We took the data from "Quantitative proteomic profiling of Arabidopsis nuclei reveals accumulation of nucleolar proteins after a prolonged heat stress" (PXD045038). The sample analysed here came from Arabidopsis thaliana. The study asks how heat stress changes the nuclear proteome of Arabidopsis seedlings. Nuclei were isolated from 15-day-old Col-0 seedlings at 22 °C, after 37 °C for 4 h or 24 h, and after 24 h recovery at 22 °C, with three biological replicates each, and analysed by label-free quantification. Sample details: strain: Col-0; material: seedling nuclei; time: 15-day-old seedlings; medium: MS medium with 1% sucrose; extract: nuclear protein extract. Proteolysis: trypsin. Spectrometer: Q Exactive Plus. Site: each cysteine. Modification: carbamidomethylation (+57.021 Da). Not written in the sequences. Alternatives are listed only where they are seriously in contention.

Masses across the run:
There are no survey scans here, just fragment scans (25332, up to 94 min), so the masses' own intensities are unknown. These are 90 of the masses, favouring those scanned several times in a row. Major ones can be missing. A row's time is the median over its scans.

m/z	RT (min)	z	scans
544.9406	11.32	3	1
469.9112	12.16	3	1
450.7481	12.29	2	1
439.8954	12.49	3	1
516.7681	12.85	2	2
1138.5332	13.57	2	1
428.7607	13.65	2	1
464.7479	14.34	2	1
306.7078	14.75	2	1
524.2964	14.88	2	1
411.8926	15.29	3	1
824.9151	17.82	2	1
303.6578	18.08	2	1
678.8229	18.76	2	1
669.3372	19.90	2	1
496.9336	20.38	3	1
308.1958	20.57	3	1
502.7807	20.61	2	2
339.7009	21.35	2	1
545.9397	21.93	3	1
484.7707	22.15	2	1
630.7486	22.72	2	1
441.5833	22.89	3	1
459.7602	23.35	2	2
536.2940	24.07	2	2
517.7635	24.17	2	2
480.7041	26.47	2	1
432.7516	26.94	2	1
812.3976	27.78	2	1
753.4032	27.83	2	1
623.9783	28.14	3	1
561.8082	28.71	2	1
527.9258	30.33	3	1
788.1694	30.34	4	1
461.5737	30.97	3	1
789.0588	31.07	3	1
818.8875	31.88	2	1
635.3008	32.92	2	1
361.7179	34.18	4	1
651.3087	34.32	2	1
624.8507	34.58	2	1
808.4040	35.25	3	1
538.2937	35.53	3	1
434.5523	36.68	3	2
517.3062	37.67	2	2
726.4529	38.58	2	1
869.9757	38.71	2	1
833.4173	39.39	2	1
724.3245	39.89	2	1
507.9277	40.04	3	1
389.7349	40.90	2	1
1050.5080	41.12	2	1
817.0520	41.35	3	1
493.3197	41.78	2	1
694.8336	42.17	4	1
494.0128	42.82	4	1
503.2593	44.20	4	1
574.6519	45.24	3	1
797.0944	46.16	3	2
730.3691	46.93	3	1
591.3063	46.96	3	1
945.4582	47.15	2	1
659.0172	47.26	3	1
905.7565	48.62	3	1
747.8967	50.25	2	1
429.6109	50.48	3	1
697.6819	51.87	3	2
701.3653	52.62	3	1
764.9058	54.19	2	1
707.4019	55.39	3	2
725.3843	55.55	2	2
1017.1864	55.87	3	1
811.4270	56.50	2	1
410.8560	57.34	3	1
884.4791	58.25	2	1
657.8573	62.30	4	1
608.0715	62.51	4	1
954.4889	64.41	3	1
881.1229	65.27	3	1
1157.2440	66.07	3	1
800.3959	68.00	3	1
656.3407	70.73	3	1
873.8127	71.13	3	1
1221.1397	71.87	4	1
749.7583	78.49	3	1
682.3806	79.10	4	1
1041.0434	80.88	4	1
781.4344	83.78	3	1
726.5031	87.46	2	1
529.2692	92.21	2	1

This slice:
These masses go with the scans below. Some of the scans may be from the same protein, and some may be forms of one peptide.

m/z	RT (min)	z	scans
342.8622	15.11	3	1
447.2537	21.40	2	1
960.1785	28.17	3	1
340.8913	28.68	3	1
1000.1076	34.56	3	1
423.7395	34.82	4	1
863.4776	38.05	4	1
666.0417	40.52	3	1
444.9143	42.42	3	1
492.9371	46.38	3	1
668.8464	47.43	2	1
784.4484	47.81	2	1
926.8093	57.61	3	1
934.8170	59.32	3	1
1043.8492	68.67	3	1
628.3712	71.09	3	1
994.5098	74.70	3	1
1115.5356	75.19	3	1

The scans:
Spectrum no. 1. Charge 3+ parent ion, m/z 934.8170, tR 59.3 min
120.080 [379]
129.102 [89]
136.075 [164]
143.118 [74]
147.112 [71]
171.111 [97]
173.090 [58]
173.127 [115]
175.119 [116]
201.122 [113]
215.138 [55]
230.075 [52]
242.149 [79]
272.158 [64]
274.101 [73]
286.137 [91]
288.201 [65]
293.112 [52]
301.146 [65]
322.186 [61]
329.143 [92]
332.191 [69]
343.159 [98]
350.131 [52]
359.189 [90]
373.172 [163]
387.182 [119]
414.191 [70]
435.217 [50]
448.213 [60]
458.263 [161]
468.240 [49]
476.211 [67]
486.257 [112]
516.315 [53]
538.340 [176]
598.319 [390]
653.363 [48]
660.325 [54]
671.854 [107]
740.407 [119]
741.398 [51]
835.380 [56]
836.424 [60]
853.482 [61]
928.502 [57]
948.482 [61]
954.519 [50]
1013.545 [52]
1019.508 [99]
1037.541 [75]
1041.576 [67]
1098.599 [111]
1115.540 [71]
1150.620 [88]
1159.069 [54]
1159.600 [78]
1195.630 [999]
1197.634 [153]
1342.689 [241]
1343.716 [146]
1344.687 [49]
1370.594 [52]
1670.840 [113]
Ranking:
  VTDGIYEGIAIGGDVFPGSTLSDHILR | very strong
From: ATP-citrate synthase beta chain protein 2 (ACLB-2, Q9FGX1) (or a close relative)
Peak labels:
120.080  F immonium
136.075  Y immonium
143.118  int GI-CO
171.111  int GI
173.127  a2+
175.119  y1+
201.122  b2+
215.138  int TL
230.075  int GGD
242.149  int GIA
274.101  int TDG
286.137  int DGI
288.201  y2+
293.112  int YE
329.143  int GGDV
343.159  int IGGD
350.131  int YEG
359.189  int GSTL
373.172  b4+
387.182  int TDGI
468.240  b5-H2O+
486.257  b5+
538.340  y4+
598.319  y11++
653.363  y5+
671.854  y12++
740.407  y6+
835.380  b8+
853.482  y7+
948.482  b9+
954.519  y8+
1019.508  b10+
1041.576  y9+
1098.599  y10+
1159.069  y22++
1195.630  y11+
1342.689  y12+
1670.840  y16+

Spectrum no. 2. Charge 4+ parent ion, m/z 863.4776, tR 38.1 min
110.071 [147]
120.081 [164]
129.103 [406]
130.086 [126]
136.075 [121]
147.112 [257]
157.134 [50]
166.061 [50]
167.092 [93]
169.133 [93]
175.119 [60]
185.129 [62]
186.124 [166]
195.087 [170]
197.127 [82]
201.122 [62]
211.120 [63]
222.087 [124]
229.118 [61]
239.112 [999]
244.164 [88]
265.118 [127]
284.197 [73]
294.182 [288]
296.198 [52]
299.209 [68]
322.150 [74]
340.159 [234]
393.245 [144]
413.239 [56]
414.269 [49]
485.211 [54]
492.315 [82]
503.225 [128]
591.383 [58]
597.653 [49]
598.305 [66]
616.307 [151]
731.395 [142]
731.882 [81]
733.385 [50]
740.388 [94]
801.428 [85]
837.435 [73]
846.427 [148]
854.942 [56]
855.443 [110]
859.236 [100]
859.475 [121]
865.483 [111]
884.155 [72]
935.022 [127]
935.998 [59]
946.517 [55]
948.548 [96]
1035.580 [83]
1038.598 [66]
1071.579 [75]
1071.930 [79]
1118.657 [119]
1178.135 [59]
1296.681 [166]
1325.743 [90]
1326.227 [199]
Ranking:
  THTYIGKPVVTNATVHAVVESQGLNDKVVVFK | strong
From: Large ribosomal subunit protein bL21c (RPL21, P51412)
Peak labels:
110.071  H immonium
120.081  F immonium
129.103  y1-H2O+
130.086  y1-NH3+
136.075  Y immonium
147.112  y1+
186.124  int GK
197.127  y3++
201.122  int VT
211.120  a2+
229.118  int VE
239.112  b2+
265.118  int TY
294.182  y2+
296.198  y5++
299.209  int IGK
322.150  b3-H2O+
340.159  b3+
393.245  y3+
485.211  b4-H2O+
492.315  y4+
503.225  b4+
591.383  y5+
597.653  b17+++
598.305  b5-H2O+
616.307  b5+
733.385  b14-H2O++
801.428  b7+
884.155  y25+++
935.022  y17++
948.548  y8+
1071.579  y30+++
1118.657  y10+
1178.135  y22++
1325.743  y25++

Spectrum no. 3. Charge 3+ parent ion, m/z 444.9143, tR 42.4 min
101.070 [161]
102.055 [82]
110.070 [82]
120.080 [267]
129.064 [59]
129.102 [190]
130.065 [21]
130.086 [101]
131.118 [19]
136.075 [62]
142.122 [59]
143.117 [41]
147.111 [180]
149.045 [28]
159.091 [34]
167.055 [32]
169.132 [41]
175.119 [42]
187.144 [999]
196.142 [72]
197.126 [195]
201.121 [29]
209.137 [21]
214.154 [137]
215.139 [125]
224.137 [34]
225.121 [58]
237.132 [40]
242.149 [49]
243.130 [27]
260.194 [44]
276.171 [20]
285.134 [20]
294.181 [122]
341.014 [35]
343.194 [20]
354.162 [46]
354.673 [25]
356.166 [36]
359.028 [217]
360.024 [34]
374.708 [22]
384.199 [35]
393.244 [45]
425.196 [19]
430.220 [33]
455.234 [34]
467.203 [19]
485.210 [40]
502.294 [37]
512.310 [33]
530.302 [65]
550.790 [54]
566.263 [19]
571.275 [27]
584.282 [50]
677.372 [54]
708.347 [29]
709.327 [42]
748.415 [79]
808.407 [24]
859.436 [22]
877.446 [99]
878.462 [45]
Ranking:
  TIQIEAFHVFK | very strong
From: Putative MO25-like protein At4g17270 (At4g17270, Q9M0M4)
Peak labels:
101.070  Q immonium
102.055  E immonium
110.070  H immonium
120.080  F immonium
129.102  y1-H2O+
130.086  y1-NH3+
147.111  y1+
187.144  a2+
197.126  y3++
209.137  int HV-CO
214.154  int IQ-CO
215.139  b2+
225.121  int IE-H2O
237.132  int HV
242.149  int IQ
243.130  int IE
285.134  int FH
294.181  y2+
343.194  b3+
356.166  int AFH
374.708  y6++
384.199  int FHV
393.244  y3+
430.220  y7-H2O++
455.234  int AFHV
485.210  int EAFH
530.302  y4+
550.790  y9-H2O++
677.372  y5+
748.415  y6+
859.436  y7-H2O+
877.446  y7+

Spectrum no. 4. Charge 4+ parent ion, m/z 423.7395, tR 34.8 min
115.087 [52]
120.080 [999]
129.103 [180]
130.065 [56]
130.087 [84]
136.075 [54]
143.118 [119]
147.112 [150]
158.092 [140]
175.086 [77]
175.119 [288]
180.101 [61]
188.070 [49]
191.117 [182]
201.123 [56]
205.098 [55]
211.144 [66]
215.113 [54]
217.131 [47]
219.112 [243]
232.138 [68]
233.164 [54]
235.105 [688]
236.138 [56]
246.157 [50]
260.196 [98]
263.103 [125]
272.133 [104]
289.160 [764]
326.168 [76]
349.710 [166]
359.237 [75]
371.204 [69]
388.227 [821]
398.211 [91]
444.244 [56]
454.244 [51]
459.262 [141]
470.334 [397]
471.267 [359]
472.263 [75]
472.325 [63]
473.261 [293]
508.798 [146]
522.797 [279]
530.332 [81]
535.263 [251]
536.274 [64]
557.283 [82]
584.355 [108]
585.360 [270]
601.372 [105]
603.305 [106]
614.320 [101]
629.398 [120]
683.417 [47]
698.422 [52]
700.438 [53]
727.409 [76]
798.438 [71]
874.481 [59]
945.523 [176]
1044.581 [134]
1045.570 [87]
Ranking:
  AKREEIFAVIM(ox)VGGR | very strong
From: Large ribosomal subunit protein bL21c (RPL21, P51412)
Peak labels:
120.080  F immonium
158.092  y1-NH3+
175.119  y1+
191.117  int FA-CO
215.113  y2-NH3+
219.112  int FA
232.138  y2+
272.133  y3-NH3+
289.160  y3+
371.204  y4-NH3+
388.227  y4+
459.262  int VIM(ox)V
471.267  y5-CH4SO+
473.261  b8++
522.797  b9++
535.263  y5+
584.355  y6-CH4SO+
614.320  b5+
683.417  y7-CH4SO+
727.409  b6+
874.481  b7+
945.523  b8+
1044.581  b9+

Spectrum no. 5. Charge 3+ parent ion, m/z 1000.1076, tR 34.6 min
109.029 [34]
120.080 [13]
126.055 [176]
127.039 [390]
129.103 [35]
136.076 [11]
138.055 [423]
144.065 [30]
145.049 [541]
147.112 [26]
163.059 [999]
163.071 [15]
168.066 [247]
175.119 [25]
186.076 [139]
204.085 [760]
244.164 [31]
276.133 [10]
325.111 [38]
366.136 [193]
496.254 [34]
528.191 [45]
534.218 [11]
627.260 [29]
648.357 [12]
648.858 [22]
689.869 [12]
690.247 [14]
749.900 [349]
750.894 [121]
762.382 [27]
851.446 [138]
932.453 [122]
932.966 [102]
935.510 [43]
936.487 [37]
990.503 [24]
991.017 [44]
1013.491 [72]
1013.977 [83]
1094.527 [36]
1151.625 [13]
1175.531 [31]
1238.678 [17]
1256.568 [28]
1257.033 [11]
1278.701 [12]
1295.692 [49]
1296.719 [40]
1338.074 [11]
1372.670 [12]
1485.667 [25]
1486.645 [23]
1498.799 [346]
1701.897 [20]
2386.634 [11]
Ranking: unknown

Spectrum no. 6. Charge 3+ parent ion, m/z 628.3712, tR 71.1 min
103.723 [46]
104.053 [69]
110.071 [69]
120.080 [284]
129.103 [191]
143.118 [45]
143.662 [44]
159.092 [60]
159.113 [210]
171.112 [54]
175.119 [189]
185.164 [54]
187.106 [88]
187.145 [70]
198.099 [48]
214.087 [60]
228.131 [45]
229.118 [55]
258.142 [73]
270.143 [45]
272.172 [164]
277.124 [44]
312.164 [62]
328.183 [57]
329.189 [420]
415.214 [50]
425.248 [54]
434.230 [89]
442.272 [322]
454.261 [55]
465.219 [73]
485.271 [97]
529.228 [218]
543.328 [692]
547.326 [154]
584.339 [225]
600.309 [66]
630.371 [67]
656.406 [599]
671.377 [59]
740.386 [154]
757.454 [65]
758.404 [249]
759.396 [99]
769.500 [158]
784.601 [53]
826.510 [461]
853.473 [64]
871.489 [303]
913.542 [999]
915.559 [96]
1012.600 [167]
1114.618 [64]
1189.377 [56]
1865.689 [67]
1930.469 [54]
Ranking:
  AGKDLVSSLVSGLLTIGPR | very strong
From: ATP-citrate synthase beta chain protein 2 (ACLB-2, Q9FGX1) (or a close relative)
Peak labels:
120.080  b3-H2O++
143.118  int GL-CO
159.113  int VS-CO
171.112  int GL
175.119  y1+
187.106  int VS
229.118  int DL
272.172  y2+
312.164  y3-NH3+
329.189  y3+
425.248  y4-NH3+
442.272  y4+
485.271  b5+
543.328  y5+
584.339  b6+
656.406  y6+
671.377  b7+
740.386  b8-H2O+
758.404  b8+
769.500  y7+
826.510  y8+
853.473  b9-H2O+
871.489  b9+
913.542  y9+
1012.600  y10+
1114.618  b12+

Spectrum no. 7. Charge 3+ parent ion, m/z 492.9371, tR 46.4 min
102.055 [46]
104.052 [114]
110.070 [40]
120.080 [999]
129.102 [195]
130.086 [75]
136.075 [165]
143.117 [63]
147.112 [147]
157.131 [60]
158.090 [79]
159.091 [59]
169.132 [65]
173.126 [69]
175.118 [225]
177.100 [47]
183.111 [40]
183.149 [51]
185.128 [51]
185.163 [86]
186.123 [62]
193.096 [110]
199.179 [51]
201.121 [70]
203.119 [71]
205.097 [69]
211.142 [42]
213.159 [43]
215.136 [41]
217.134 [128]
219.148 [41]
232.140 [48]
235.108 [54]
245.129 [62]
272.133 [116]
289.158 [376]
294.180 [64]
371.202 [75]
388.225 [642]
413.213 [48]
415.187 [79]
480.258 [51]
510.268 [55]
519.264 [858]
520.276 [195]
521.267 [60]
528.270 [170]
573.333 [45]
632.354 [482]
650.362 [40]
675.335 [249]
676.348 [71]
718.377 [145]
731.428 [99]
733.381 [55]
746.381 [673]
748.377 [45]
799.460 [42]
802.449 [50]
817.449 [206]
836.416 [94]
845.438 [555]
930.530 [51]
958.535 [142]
Relative to scan 4, the neutral mass is about 215.14 Da lighter. Shared peaks include that scan's y1+, y2+, y3+ and y4+.
Ranking:
  REEIFAVIMVGGR | very strong
From: Large ribosomal subunit protein bL21c (RPL21, P51412)
Peak labels:
102.055  E immonium
104.052  M immonium
120.080  F immonium
158.090  y1-NH3+
175.118  y1+
185.163  int VI-CO
213.159  int VI
217.134  int IM-CO
232.140  y2+
245.129  int IM
272.133  y3-NH3+
289.158  y3+
371.202  y4-NH3+
388.225  y4+
415.187  b3+
510.268  b4-H2O+
519.264  y5+
528.270  b4+
632.354  y6+
675.335  b5+
718.377  a6+
731.428  y7+
746.381  b6+
802.449  y8+
817.449  a7+
845.438  b7+
930.530  a8+
958.535  b8+

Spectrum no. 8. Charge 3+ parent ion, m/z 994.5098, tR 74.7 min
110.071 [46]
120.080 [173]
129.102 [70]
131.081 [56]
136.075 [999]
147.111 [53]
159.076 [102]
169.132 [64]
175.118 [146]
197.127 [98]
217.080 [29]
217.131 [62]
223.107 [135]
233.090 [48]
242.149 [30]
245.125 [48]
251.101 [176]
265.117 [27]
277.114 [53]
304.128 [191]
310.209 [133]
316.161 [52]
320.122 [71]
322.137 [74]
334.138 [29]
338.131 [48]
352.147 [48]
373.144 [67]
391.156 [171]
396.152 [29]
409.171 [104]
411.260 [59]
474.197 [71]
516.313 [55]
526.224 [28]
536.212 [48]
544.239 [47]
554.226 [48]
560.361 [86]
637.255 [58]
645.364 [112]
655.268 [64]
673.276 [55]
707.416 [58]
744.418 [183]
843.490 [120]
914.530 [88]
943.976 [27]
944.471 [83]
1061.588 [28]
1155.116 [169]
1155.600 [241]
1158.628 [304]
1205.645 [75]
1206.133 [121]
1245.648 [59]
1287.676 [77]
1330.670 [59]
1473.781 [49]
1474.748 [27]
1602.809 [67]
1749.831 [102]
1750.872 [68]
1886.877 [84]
Ranking:
  ASYSYTPVIIHFENNSPFAVVEELVR | very strong
From: Dolichyl-diphosphooligosaccharide--protein glycosyltransferase subunit 1B (OST1B, Q9ZUA0)
Peak labels:
110.071  H immonium
120.080  F immonium
131.081  a2+
136.075  Y immonium
159.076  b2+
169.132  int PV-CO
175.118  y1+
197.127  int PV
223.107  int SY-CO
233.090  int SY-H2O
251.101  int SY
265.117  int YT
304.128  b3-H2O+
322.137  b3+
334.138  int SYT-H2O
352.147  int SYT
391.156  b4-H2O+
409.171  b4+
411.260  int TPVI
516.313  y4+
554.226  b5-H2O+
645.364  y5+
655.268  b6-H2O+
673.276  b6+
744.418  y6+
843.490  y7+
914.530  y8+
943.976  y16++
1061.588  y9+
1155.116  y20++
1205.645  y21++
1330.670  y23++
1473.781  y13+
1602.809  y14+

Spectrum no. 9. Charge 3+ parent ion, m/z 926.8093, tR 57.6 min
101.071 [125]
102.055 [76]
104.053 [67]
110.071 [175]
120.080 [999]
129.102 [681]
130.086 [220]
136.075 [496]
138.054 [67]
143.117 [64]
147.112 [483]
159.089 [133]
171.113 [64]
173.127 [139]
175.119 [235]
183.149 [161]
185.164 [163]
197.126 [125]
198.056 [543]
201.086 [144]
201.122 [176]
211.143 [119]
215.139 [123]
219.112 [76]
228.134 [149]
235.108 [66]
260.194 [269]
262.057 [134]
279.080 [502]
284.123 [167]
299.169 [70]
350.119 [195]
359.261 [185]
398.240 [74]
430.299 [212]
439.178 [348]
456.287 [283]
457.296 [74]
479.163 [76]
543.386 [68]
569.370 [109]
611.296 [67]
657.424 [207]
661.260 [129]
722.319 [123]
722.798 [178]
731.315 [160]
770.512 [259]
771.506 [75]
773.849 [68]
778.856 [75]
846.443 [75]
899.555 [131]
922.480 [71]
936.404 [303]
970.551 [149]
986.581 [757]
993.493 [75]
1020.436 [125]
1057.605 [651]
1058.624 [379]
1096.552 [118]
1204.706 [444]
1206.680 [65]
Ranking:
  MM(ox)AETVKEPPEDSLFASELNLAVLK | moderate
  M(ox)MAETVKEPPEDSLFASELNLAVLK | very weak
The fragments leave the site open.
From: Fructokinase-like 1, chloroplastic (FLN1, Q9M394)
Peak labels (first sequence):
102.055  E immonium
104.053  M immonium
120.080  F immonium
129.102  y1-H2O+
130.086  y1-NH3+
143.117  int AV-CO
147.112  y1+
171.113  int AV
173.127  int TV-CO
201.086  int AE
201.122  int TV
219.112  int FA
228.134  int LN
260.194  y2+
279.080  b2+
299.169  int NLA
350.119  b3+
359.261  y3+
398.240  int NLAV
430.299  y4+
439.178  int PPED
479.163  b4+
543.386  y5+
657.424  y6+
661.260  b6-H2O+
722.319  b13-H2O++
722.798  b13-NH3++
731.315  b13++
770.512  y7+
778.856  b14-H2O++
899.555  y8+
936.404  b8+
986.581  y9+
1057.605  y10+
1204.706  y11+

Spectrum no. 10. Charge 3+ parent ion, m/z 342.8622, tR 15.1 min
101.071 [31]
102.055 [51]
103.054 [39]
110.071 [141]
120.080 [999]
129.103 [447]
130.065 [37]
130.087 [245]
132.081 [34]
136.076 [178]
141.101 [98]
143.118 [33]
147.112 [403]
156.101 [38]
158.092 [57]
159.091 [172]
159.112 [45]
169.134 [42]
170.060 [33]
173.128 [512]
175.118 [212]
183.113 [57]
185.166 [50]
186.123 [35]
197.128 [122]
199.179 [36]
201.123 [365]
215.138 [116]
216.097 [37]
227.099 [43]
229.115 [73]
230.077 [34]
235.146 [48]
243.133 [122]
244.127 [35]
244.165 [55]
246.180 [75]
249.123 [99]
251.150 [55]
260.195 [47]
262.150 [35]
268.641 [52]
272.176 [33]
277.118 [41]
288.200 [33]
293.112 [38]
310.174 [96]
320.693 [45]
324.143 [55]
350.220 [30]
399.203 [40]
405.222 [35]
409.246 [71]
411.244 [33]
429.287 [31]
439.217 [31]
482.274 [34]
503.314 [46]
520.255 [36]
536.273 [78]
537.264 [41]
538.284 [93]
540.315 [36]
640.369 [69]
Ranking:
  SLWHDKLK | very strong
From: Fructokinase-like 1, chloroplastic (FLN1, Q9M394)
Peak labels:
110.071  H immonium
129.103  y1-H2O+
130.087  y1-NH3+
147.112  y1+
159.091  W immonium
173.128  a2+
183.113  b2-H2O+
201.123  b2+
260.195  y2+
320.693  y5++
405.222  y6-NH3++
503.314  y4+
640.369  y5+

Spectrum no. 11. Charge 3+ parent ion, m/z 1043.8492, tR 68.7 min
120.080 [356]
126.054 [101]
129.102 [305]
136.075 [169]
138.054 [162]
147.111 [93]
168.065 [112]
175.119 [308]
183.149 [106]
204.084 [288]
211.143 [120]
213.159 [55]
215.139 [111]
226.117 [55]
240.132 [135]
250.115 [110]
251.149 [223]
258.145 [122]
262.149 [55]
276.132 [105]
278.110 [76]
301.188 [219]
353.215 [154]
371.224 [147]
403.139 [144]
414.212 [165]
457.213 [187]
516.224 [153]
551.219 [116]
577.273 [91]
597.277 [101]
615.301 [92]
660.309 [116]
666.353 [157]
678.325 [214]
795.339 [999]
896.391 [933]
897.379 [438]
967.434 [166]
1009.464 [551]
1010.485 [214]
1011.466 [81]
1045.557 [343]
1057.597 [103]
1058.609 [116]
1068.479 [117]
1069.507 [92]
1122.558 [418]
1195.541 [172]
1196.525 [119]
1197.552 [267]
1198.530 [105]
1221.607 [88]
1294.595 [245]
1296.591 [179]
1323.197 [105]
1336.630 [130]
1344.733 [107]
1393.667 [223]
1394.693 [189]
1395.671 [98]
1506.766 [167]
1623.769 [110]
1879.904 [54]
Ranking:
  LHYYTPTFDGVVIGTEDVLITPFTCDR | very strong
From: Fructokinase-like 1, chloroplastic (FLN1, Q9M394)
Peak labels:
120.080  F immonium
136.075  Y immonium
175.119  y1+
213.159  int VI
215.139  int IT
251.149  b2+
414.212  b3+
551.219  y4+
577.273  b4+
660.309  b5-H2O+
678.325  b5+
795.339  y6+
896.391  y7+
1009.464  y8+
1122.558  y9+
1195.541  b10+
1221.607  y10+
1294.595  b11+
1336.630  y11+
1393.667  b12+
1506.766  b13+
1623.769  y14+

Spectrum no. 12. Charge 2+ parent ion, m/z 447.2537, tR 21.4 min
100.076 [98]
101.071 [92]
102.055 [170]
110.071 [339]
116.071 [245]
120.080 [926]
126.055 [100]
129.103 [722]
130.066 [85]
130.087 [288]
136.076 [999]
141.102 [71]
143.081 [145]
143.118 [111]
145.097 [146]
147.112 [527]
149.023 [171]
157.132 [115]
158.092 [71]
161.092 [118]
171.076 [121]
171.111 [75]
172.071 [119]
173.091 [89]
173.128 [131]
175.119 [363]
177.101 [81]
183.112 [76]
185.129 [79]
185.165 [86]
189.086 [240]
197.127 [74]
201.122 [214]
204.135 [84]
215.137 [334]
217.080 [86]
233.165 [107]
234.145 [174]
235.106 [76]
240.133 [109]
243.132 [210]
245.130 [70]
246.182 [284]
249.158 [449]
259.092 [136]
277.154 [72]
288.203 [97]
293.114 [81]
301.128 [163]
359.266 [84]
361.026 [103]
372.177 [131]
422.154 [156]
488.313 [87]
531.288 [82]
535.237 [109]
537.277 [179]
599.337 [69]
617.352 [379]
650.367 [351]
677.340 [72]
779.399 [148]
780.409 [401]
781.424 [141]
Ranking:
  LYEEIVK | strong
  LYEELVK | very weak
The sequence fits with Ile and with Leu.
From: Signal recognition particle subunit SRP72 (At1g67680, Q9FXD4)
Peak labels (first sequence):
102.055  E immonium
129.103  y1-H2O+
130.087  y1-NH3+
136.076  Y immonium
147.112  y1+
246.182  y2+
249.158  a2+
277.154  b2+
359.266  y3+
372.177  int EEI
422.154  int YEE
488.313  y4+
535.237  b4+
599.337  y5-H2O+
617.352  y5+
780.409  y6+

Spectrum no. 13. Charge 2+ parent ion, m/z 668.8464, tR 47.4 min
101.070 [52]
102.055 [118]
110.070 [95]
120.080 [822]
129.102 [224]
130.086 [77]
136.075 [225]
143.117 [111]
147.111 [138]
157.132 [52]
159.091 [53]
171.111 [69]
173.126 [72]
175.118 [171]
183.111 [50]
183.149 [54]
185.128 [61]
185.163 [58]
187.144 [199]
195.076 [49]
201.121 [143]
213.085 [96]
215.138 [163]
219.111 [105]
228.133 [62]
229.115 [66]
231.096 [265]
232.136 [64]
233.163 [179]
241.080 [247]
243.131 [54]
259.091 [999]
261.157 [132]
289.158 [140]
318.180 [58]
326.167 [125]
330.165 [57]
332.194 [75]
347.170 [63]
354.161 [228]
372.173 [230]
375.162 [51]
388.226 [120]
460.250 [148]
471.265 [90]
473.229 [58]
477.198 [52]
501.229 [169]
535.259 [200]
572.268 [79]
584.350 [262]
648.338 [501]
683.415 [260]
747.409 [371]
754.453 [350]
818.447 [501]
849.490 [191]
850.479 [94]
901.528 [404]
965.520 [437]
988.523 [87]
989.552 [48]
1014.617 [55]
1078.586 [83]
Against scan 4, this peptide measures about 355.25 Da lighter. The peaks in common include scan 4's y1+, y2+, y3+, y4+ and y5+.
Ranking:
  EEIFAVIM(ox)VGGR | strong
From: Large ribosomal subunit protein bL21c (RPL21, P51412)
Peak labels:
102.055  a1+
120.080  F immonium
143.117  int AV-CO
171.111  int AV
175.118  y1+
215.138  int EI-CO
219.111  int FA
231.096  a2+
232.136  y2+
233.163  int IF-CO
241.080  b2-H2O+
243.131  int EI
259.091  b2+
261.157  int IF
289.158  y3+
332.194  int IFA
354.161  b3-H2O+
372.173  b3+
388.226  y4+
471.265  y5-CH4SO+
501.229  b4-H2O+
535.259  y5+
572.268  b5-H2O+
648.338  y6+
683.415  y7-CH4SO+
747.409  y7+
754.453  y8-CH4SO+
818.447  y8+
965.520  y9+
1078.586  y10+

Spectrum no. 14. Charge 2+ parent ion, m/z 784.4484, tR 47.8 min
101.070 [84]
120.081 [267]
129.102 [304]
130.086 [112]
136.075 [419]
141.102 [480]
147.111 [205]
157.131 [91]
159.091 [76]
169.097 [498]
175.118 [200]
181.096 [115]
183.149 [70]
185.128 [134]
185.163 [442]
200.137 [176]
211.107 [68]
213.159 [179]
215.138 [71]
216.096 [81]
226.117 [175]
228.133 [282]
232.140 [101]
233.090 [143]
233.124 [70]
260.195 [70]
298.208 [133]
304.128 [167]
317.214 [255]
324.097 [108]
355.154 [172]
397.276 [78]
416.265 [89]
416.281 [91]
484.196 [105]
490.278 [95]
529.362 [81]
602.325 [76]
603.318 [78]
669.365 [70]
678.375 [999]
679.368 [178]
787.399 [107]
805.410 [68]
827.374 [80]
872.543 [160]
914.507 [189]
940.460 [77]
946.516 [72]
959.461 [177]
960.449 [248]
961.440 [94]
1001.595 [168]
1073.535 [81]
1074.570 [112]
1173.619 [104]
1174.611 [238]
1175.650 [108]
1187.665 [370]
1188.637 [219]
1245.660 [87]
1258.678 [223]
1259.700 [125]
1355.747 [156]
Ranking:
  LVPAGEETELLVGLK | very strong
From: Translocon-associated protein subunit alpha (At2g21160, P45434)
Peak labels:
129.102  y1-H2O+
130.086  y1-NH3+
147.111  y1+
185.163  a2+
213.159  b2+
226.117  int PAG
260.195  y2+
317.214  y3+
416.281  y4+
529.362  y5+
669.365  y13-H2O++
678.375  y13++
872.543  y8+
1001.595  y9+
1187.665  y11+
1258.678  y12+
1355.747  y13+

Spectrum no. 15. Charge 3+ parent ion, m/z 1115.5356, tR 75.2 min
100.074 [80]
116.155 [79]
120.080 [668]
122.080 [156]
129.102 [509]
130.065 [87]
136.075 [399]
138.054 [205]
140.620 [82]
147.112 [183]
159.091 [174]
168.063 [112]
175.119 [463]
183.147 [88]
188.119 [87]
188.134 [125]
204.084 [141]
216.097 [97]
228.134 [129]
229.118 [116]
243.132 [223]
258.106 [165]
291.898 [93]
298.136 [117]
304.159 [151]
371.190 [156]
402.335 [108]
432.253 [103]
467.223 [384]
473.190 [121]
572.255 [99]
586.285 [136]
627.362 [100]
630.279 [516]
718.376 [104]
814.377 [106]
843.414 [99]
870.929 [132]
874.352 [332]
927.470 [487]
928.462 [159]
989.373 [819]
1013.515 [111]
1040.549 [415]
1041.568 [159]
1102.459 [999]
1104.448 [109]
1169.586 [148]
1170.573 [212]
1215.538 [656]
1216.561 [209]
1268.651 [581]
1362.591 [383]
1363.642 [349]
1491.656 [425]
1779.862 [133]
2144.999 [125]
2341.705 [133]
Ranking:
  KAWNEANIIEVSQQELEFLLDEDYYER | very strong
From: Fructokinase-like 1, chloroplastic (FLN1, Q9M394)
Peak labels:
120.080  F immonium
136.075  Y immonium
159.091  W immonium
175.119  y1+
216.097  int SQ
228.134  int NI
229.118  int EV
243.132  int IE
258.106  int QE
304.159  y2+
371.190  int QEL
467.223  y3+
630.279  y4+
814.377  b7+
870.929  b15++
874.352  y6+
927.470  b8+
989.373  y7+
1040.549  b9+
1102.459  y8+
1169.586  b10+
1215.538  y9+
1268.651  b11+
1362.591  y10+
1491.656  y11+

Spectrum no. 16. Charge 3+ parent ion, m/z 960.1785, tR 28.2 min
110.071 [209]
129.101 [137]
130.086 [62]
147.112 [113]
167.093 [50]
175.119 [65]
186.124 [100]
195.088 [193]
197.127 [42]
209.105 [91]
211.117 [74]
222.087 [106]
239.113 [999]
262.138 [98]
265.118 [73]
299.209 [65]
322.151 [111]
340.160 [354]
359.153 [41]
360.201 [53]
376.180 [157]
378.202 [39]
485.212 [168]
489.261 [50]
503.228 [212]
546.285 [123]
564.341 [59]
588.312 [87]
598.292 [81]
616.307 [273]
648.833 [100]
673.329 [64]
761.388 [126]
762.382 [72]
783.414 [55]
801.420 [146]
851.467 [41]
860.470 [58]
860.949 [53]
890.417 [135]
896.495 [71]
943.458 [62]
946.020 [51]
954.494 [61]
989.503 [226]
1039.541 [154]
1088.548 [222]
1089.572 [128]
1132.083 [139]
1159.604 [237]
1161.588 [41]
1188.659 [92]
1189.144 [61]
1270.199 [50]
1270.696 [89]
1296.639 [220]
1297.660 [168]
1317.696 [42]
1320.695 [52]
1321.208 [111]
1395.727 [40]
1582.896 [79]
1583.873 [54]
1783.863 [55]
Compared with scan 2, the neutral mass is about 572.37 Da lighter. Shared peaks include scan 2's b2+, b3+, b4+, b5+, b7+ and y1+. Moved by the same mass, divided by the ion's charge: scan 2's y8+ to 376.180 (y3+ here), y10+ to 546.285 (y5+ here), y17++ to 648.833 (y12++ here), y25++ to 1039.541 (y20++ here).
Ranking:
  THTYIGKPVVTNATVHAVVESQGLNDK | very strong
From: Large ribosomal subunit protein bL21c (RPL21, P51412)
Peak labels:
110.071  H immonium
129.101  y1-H2O+
130.086  y1-NH3+
147.112  y1+
186.124  int GK
197.127  int PV
211.117  a2+
239.113  b2+
262.138  y2+
265.118  int TY
322.151  b3-H2O+
340.160  b3+
359.153  y3-NH3+
376.180  y3+
378.202  int TYI
485.212  b4-H2O+
489.261  y4+
503.228  b4+
546.285  y5+
588.312  a5+
598.292  b5-H2O+
616.307  b5+
648.833  y12++
673.329  b6+
761.388  y7+
783.414  b7-H2O+
801.420  b7+
851.467  b16-H2O++
860.470  b16++
890.417  y8+
954.494  parent-NH3+++
989.503  y9+
1039.541  y20++
1088.548  y10+
1132.083  y22++
1159.604  y11+
1188.659  y23++
1270.199  y24++
1270.696  y24++ 13C
1296.639  y12+
1320.695  y25++
1321.208  y25++ 13C
1395.727  y13+

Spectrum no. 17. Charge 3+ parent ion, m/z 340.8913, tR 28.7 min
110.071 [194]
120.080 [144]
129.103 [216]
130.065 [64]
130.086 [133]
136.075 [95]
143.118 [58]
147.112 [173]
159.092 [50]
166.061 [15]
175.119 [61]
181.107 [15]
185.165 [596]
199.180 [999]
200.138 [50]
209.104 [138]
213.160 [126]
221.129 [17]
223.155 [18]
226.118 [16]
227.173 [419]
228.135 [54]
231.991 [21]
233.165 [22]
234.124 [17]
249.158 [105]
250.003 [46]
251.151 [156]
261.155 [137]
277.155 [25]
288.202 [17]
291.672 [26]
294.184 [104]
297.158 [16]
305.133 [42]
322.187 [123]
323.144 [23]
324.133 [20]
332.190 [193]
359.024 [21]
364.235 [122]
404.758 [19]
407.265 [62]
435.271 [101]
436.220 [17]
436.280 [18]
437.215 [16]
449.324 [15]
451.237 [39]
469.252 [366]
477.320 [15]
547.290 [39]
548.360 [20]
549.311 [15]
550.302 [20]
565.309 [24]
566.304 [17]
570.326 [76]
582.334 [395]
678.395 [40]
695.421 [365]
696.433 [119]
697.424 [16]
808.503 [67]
Ranking:
  VLLLLHANK | very strong
From: Signal recognition particle subunit SRP72 (At1g67680, Q9FXD4)
Peak labels:
110.071  H immonium
129.103  y1-H2O+
130.086  y1-NH3+
147.112  y1+
181.107  int HA-CO
185.165  a2+
199.180  int LL-CO
209.104  int HA
213.160  b2+
223.155  int LH-CO
227.173  int LL
251.151  int LH
261.155  y2+
291.672  y5++
322.187  int LHA
323.144  int HAN
332.190  y3+
364.235  int LLH
404.758  y7++
435.271  int LLHA
469.252  y4+
477.320  int LLLH
565.309  y5-NH3+
582.334  y5+
678.395  y6-NH3+
695.421  y6+
808.503  y7+

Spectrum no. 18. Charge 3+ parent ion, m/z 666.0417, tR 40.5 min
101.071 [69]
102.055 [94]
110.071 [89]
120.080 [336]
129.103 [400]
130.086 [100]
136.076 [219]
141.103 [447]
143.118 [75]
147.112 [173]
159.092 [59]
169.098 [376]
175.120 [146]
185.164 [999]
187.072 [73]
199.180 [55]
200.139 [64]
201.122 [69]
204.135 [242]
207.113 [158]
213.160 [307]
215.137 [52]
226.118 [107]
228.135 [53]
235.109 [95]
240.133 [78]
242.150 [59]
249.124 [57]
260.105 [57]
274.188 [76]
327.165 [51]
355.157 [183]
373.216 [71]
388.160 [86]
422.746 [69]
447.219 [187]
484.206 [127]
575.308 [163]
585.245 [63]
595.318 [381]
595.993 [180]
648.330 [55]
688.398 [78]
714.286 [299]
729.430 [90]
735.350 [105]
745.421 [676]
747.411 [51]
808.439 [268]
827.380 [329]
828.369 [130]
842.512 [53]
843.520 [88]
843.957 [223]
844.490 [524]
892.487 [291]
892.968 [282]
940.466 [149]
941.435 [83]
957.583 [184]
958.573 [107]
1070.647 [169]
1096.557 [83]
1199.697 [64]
Against scan 14, this peptide measures about 428.22 Da heavier. Recurring here: that scan's b2+ and y1+. Shifted by that mass, divided by the ion's charge: that scan's y3+ to 745.421 (y7+ here), y4+ to 844.490 (y8+ here), y5+ to 957.583 (y9+ here), y13++ to 892.487 (y17++ here).
Ranking:
  LVPAGEETELLVGLKNEGK | very strong
From: Translocon-associated protein subunit alpha (At2g21160, P45434)
Peak labels:
102.055  E immonium
129.103  y1-H2O+
130.086  y1-NH3+
141.103  int PA-CO
147.112  y1+
169.098  int PA
185.164  a2+
187.072  int GE
204.135  y2+
213.160  b2+
226.118  int PAG
373.216  y7++
422.746  y8++
447.219  y4+
484.206  int PAGEE
575.308  y5+
595.318  y17+++
688.398  y6+
745.421  y7+
808.439  y15++
843.957  y16++
844.490  y8+
892.487  y17++
957.583  y9+
1070.647  y10+
1199.697  y11+

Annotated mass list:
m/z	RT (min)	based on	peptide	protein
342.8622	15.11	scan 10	SLWHDKLK	FLN1
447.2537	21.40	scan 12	LYEEIVK	Signal recognition particle subunit SRP72 (Q9FXD4)
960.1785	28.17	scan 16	THTYIGKPVVTNATVHAVVESQGLNDK	RPL21
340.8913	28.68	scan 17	VLLLLHANK	Signal recognition particle subunit SRP72 (Q9FXD4)
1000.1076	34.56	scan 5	unlabelled	-
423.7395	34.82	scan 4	AKREEIFAVIM(ox)VGGR	RPL21
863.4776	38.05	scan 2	THTYIGKPVVTNATVHAVVESQGLNDKVVVFK	RPL21
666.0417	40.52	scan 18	LVPAGEETELLVGLKNEGK	At2g21160
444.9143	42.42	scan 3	TIQIEAFHVFK	At4g17270
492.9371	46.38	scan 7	REEIFAVIMVGGR	RPL21
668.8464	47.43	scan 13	EEIFAVIM(ox)VGGR	RPL21
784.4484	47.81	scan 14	LVPAGEETELLVGLK	At2g21160
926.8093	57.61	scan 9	MM(ox)AETVKEPPEDSLFASELNLAVLK (site uncertain)	FLN1
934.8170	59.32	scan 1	VTDGIYEGIAIGGDVFPGSTLSDHILR	ACLB-2 (or a close relative)
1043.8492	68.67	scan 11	LHYYTPTFDGVVIGTEDVLITPFTCDR	FLN1
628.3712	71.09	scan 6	AGKDLVSSLVSGLLTIGPR	ACLB-2 (or a close relative)
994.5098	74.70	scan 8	ASYSYTPVIIHFENNSPFAVVEELVR	OST1B
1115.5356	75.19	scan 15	KAWNEANIIEVSQQELEFLLDEDYYER	FLN1

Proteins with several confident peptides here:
- Scans 1 and 6: 2 peptides of ATP-citrate synthase beta chain protein 2 (ACLB-2, Q9FGX1). These scans cover residues 190-216 and 429-447 of its 608 residues. Each could also come from a close relative.
- Scans 2, 4, 7, 13 and 16: 5 peptides of Large ribosomal subunit protein bL21c (RPL21, P51412). These scans cover residues 95-109 and 145-176 of its 220 residues.
- Scans 9, 10, 11 and 15: 4 peptides of Fructokinase-like 1, chloroplastic (FLN1, Q9M394). These scans cover residues 216-240, 298-324, 356-363 and 374-400 of its 471 residues.
- Scans 12 and 17: 2 peptides of Signal recognition particle subunit SRP72 (At1g67680, Q9FXD4). These scans cover residues 336-344 and 494-500 of its 664 residues.
- Scans 14 and 18: 2 peptides of Translocon-associated protein subunit alpha (At2g21160, P45434). These scans cover residues 77-95 of its 258 residues.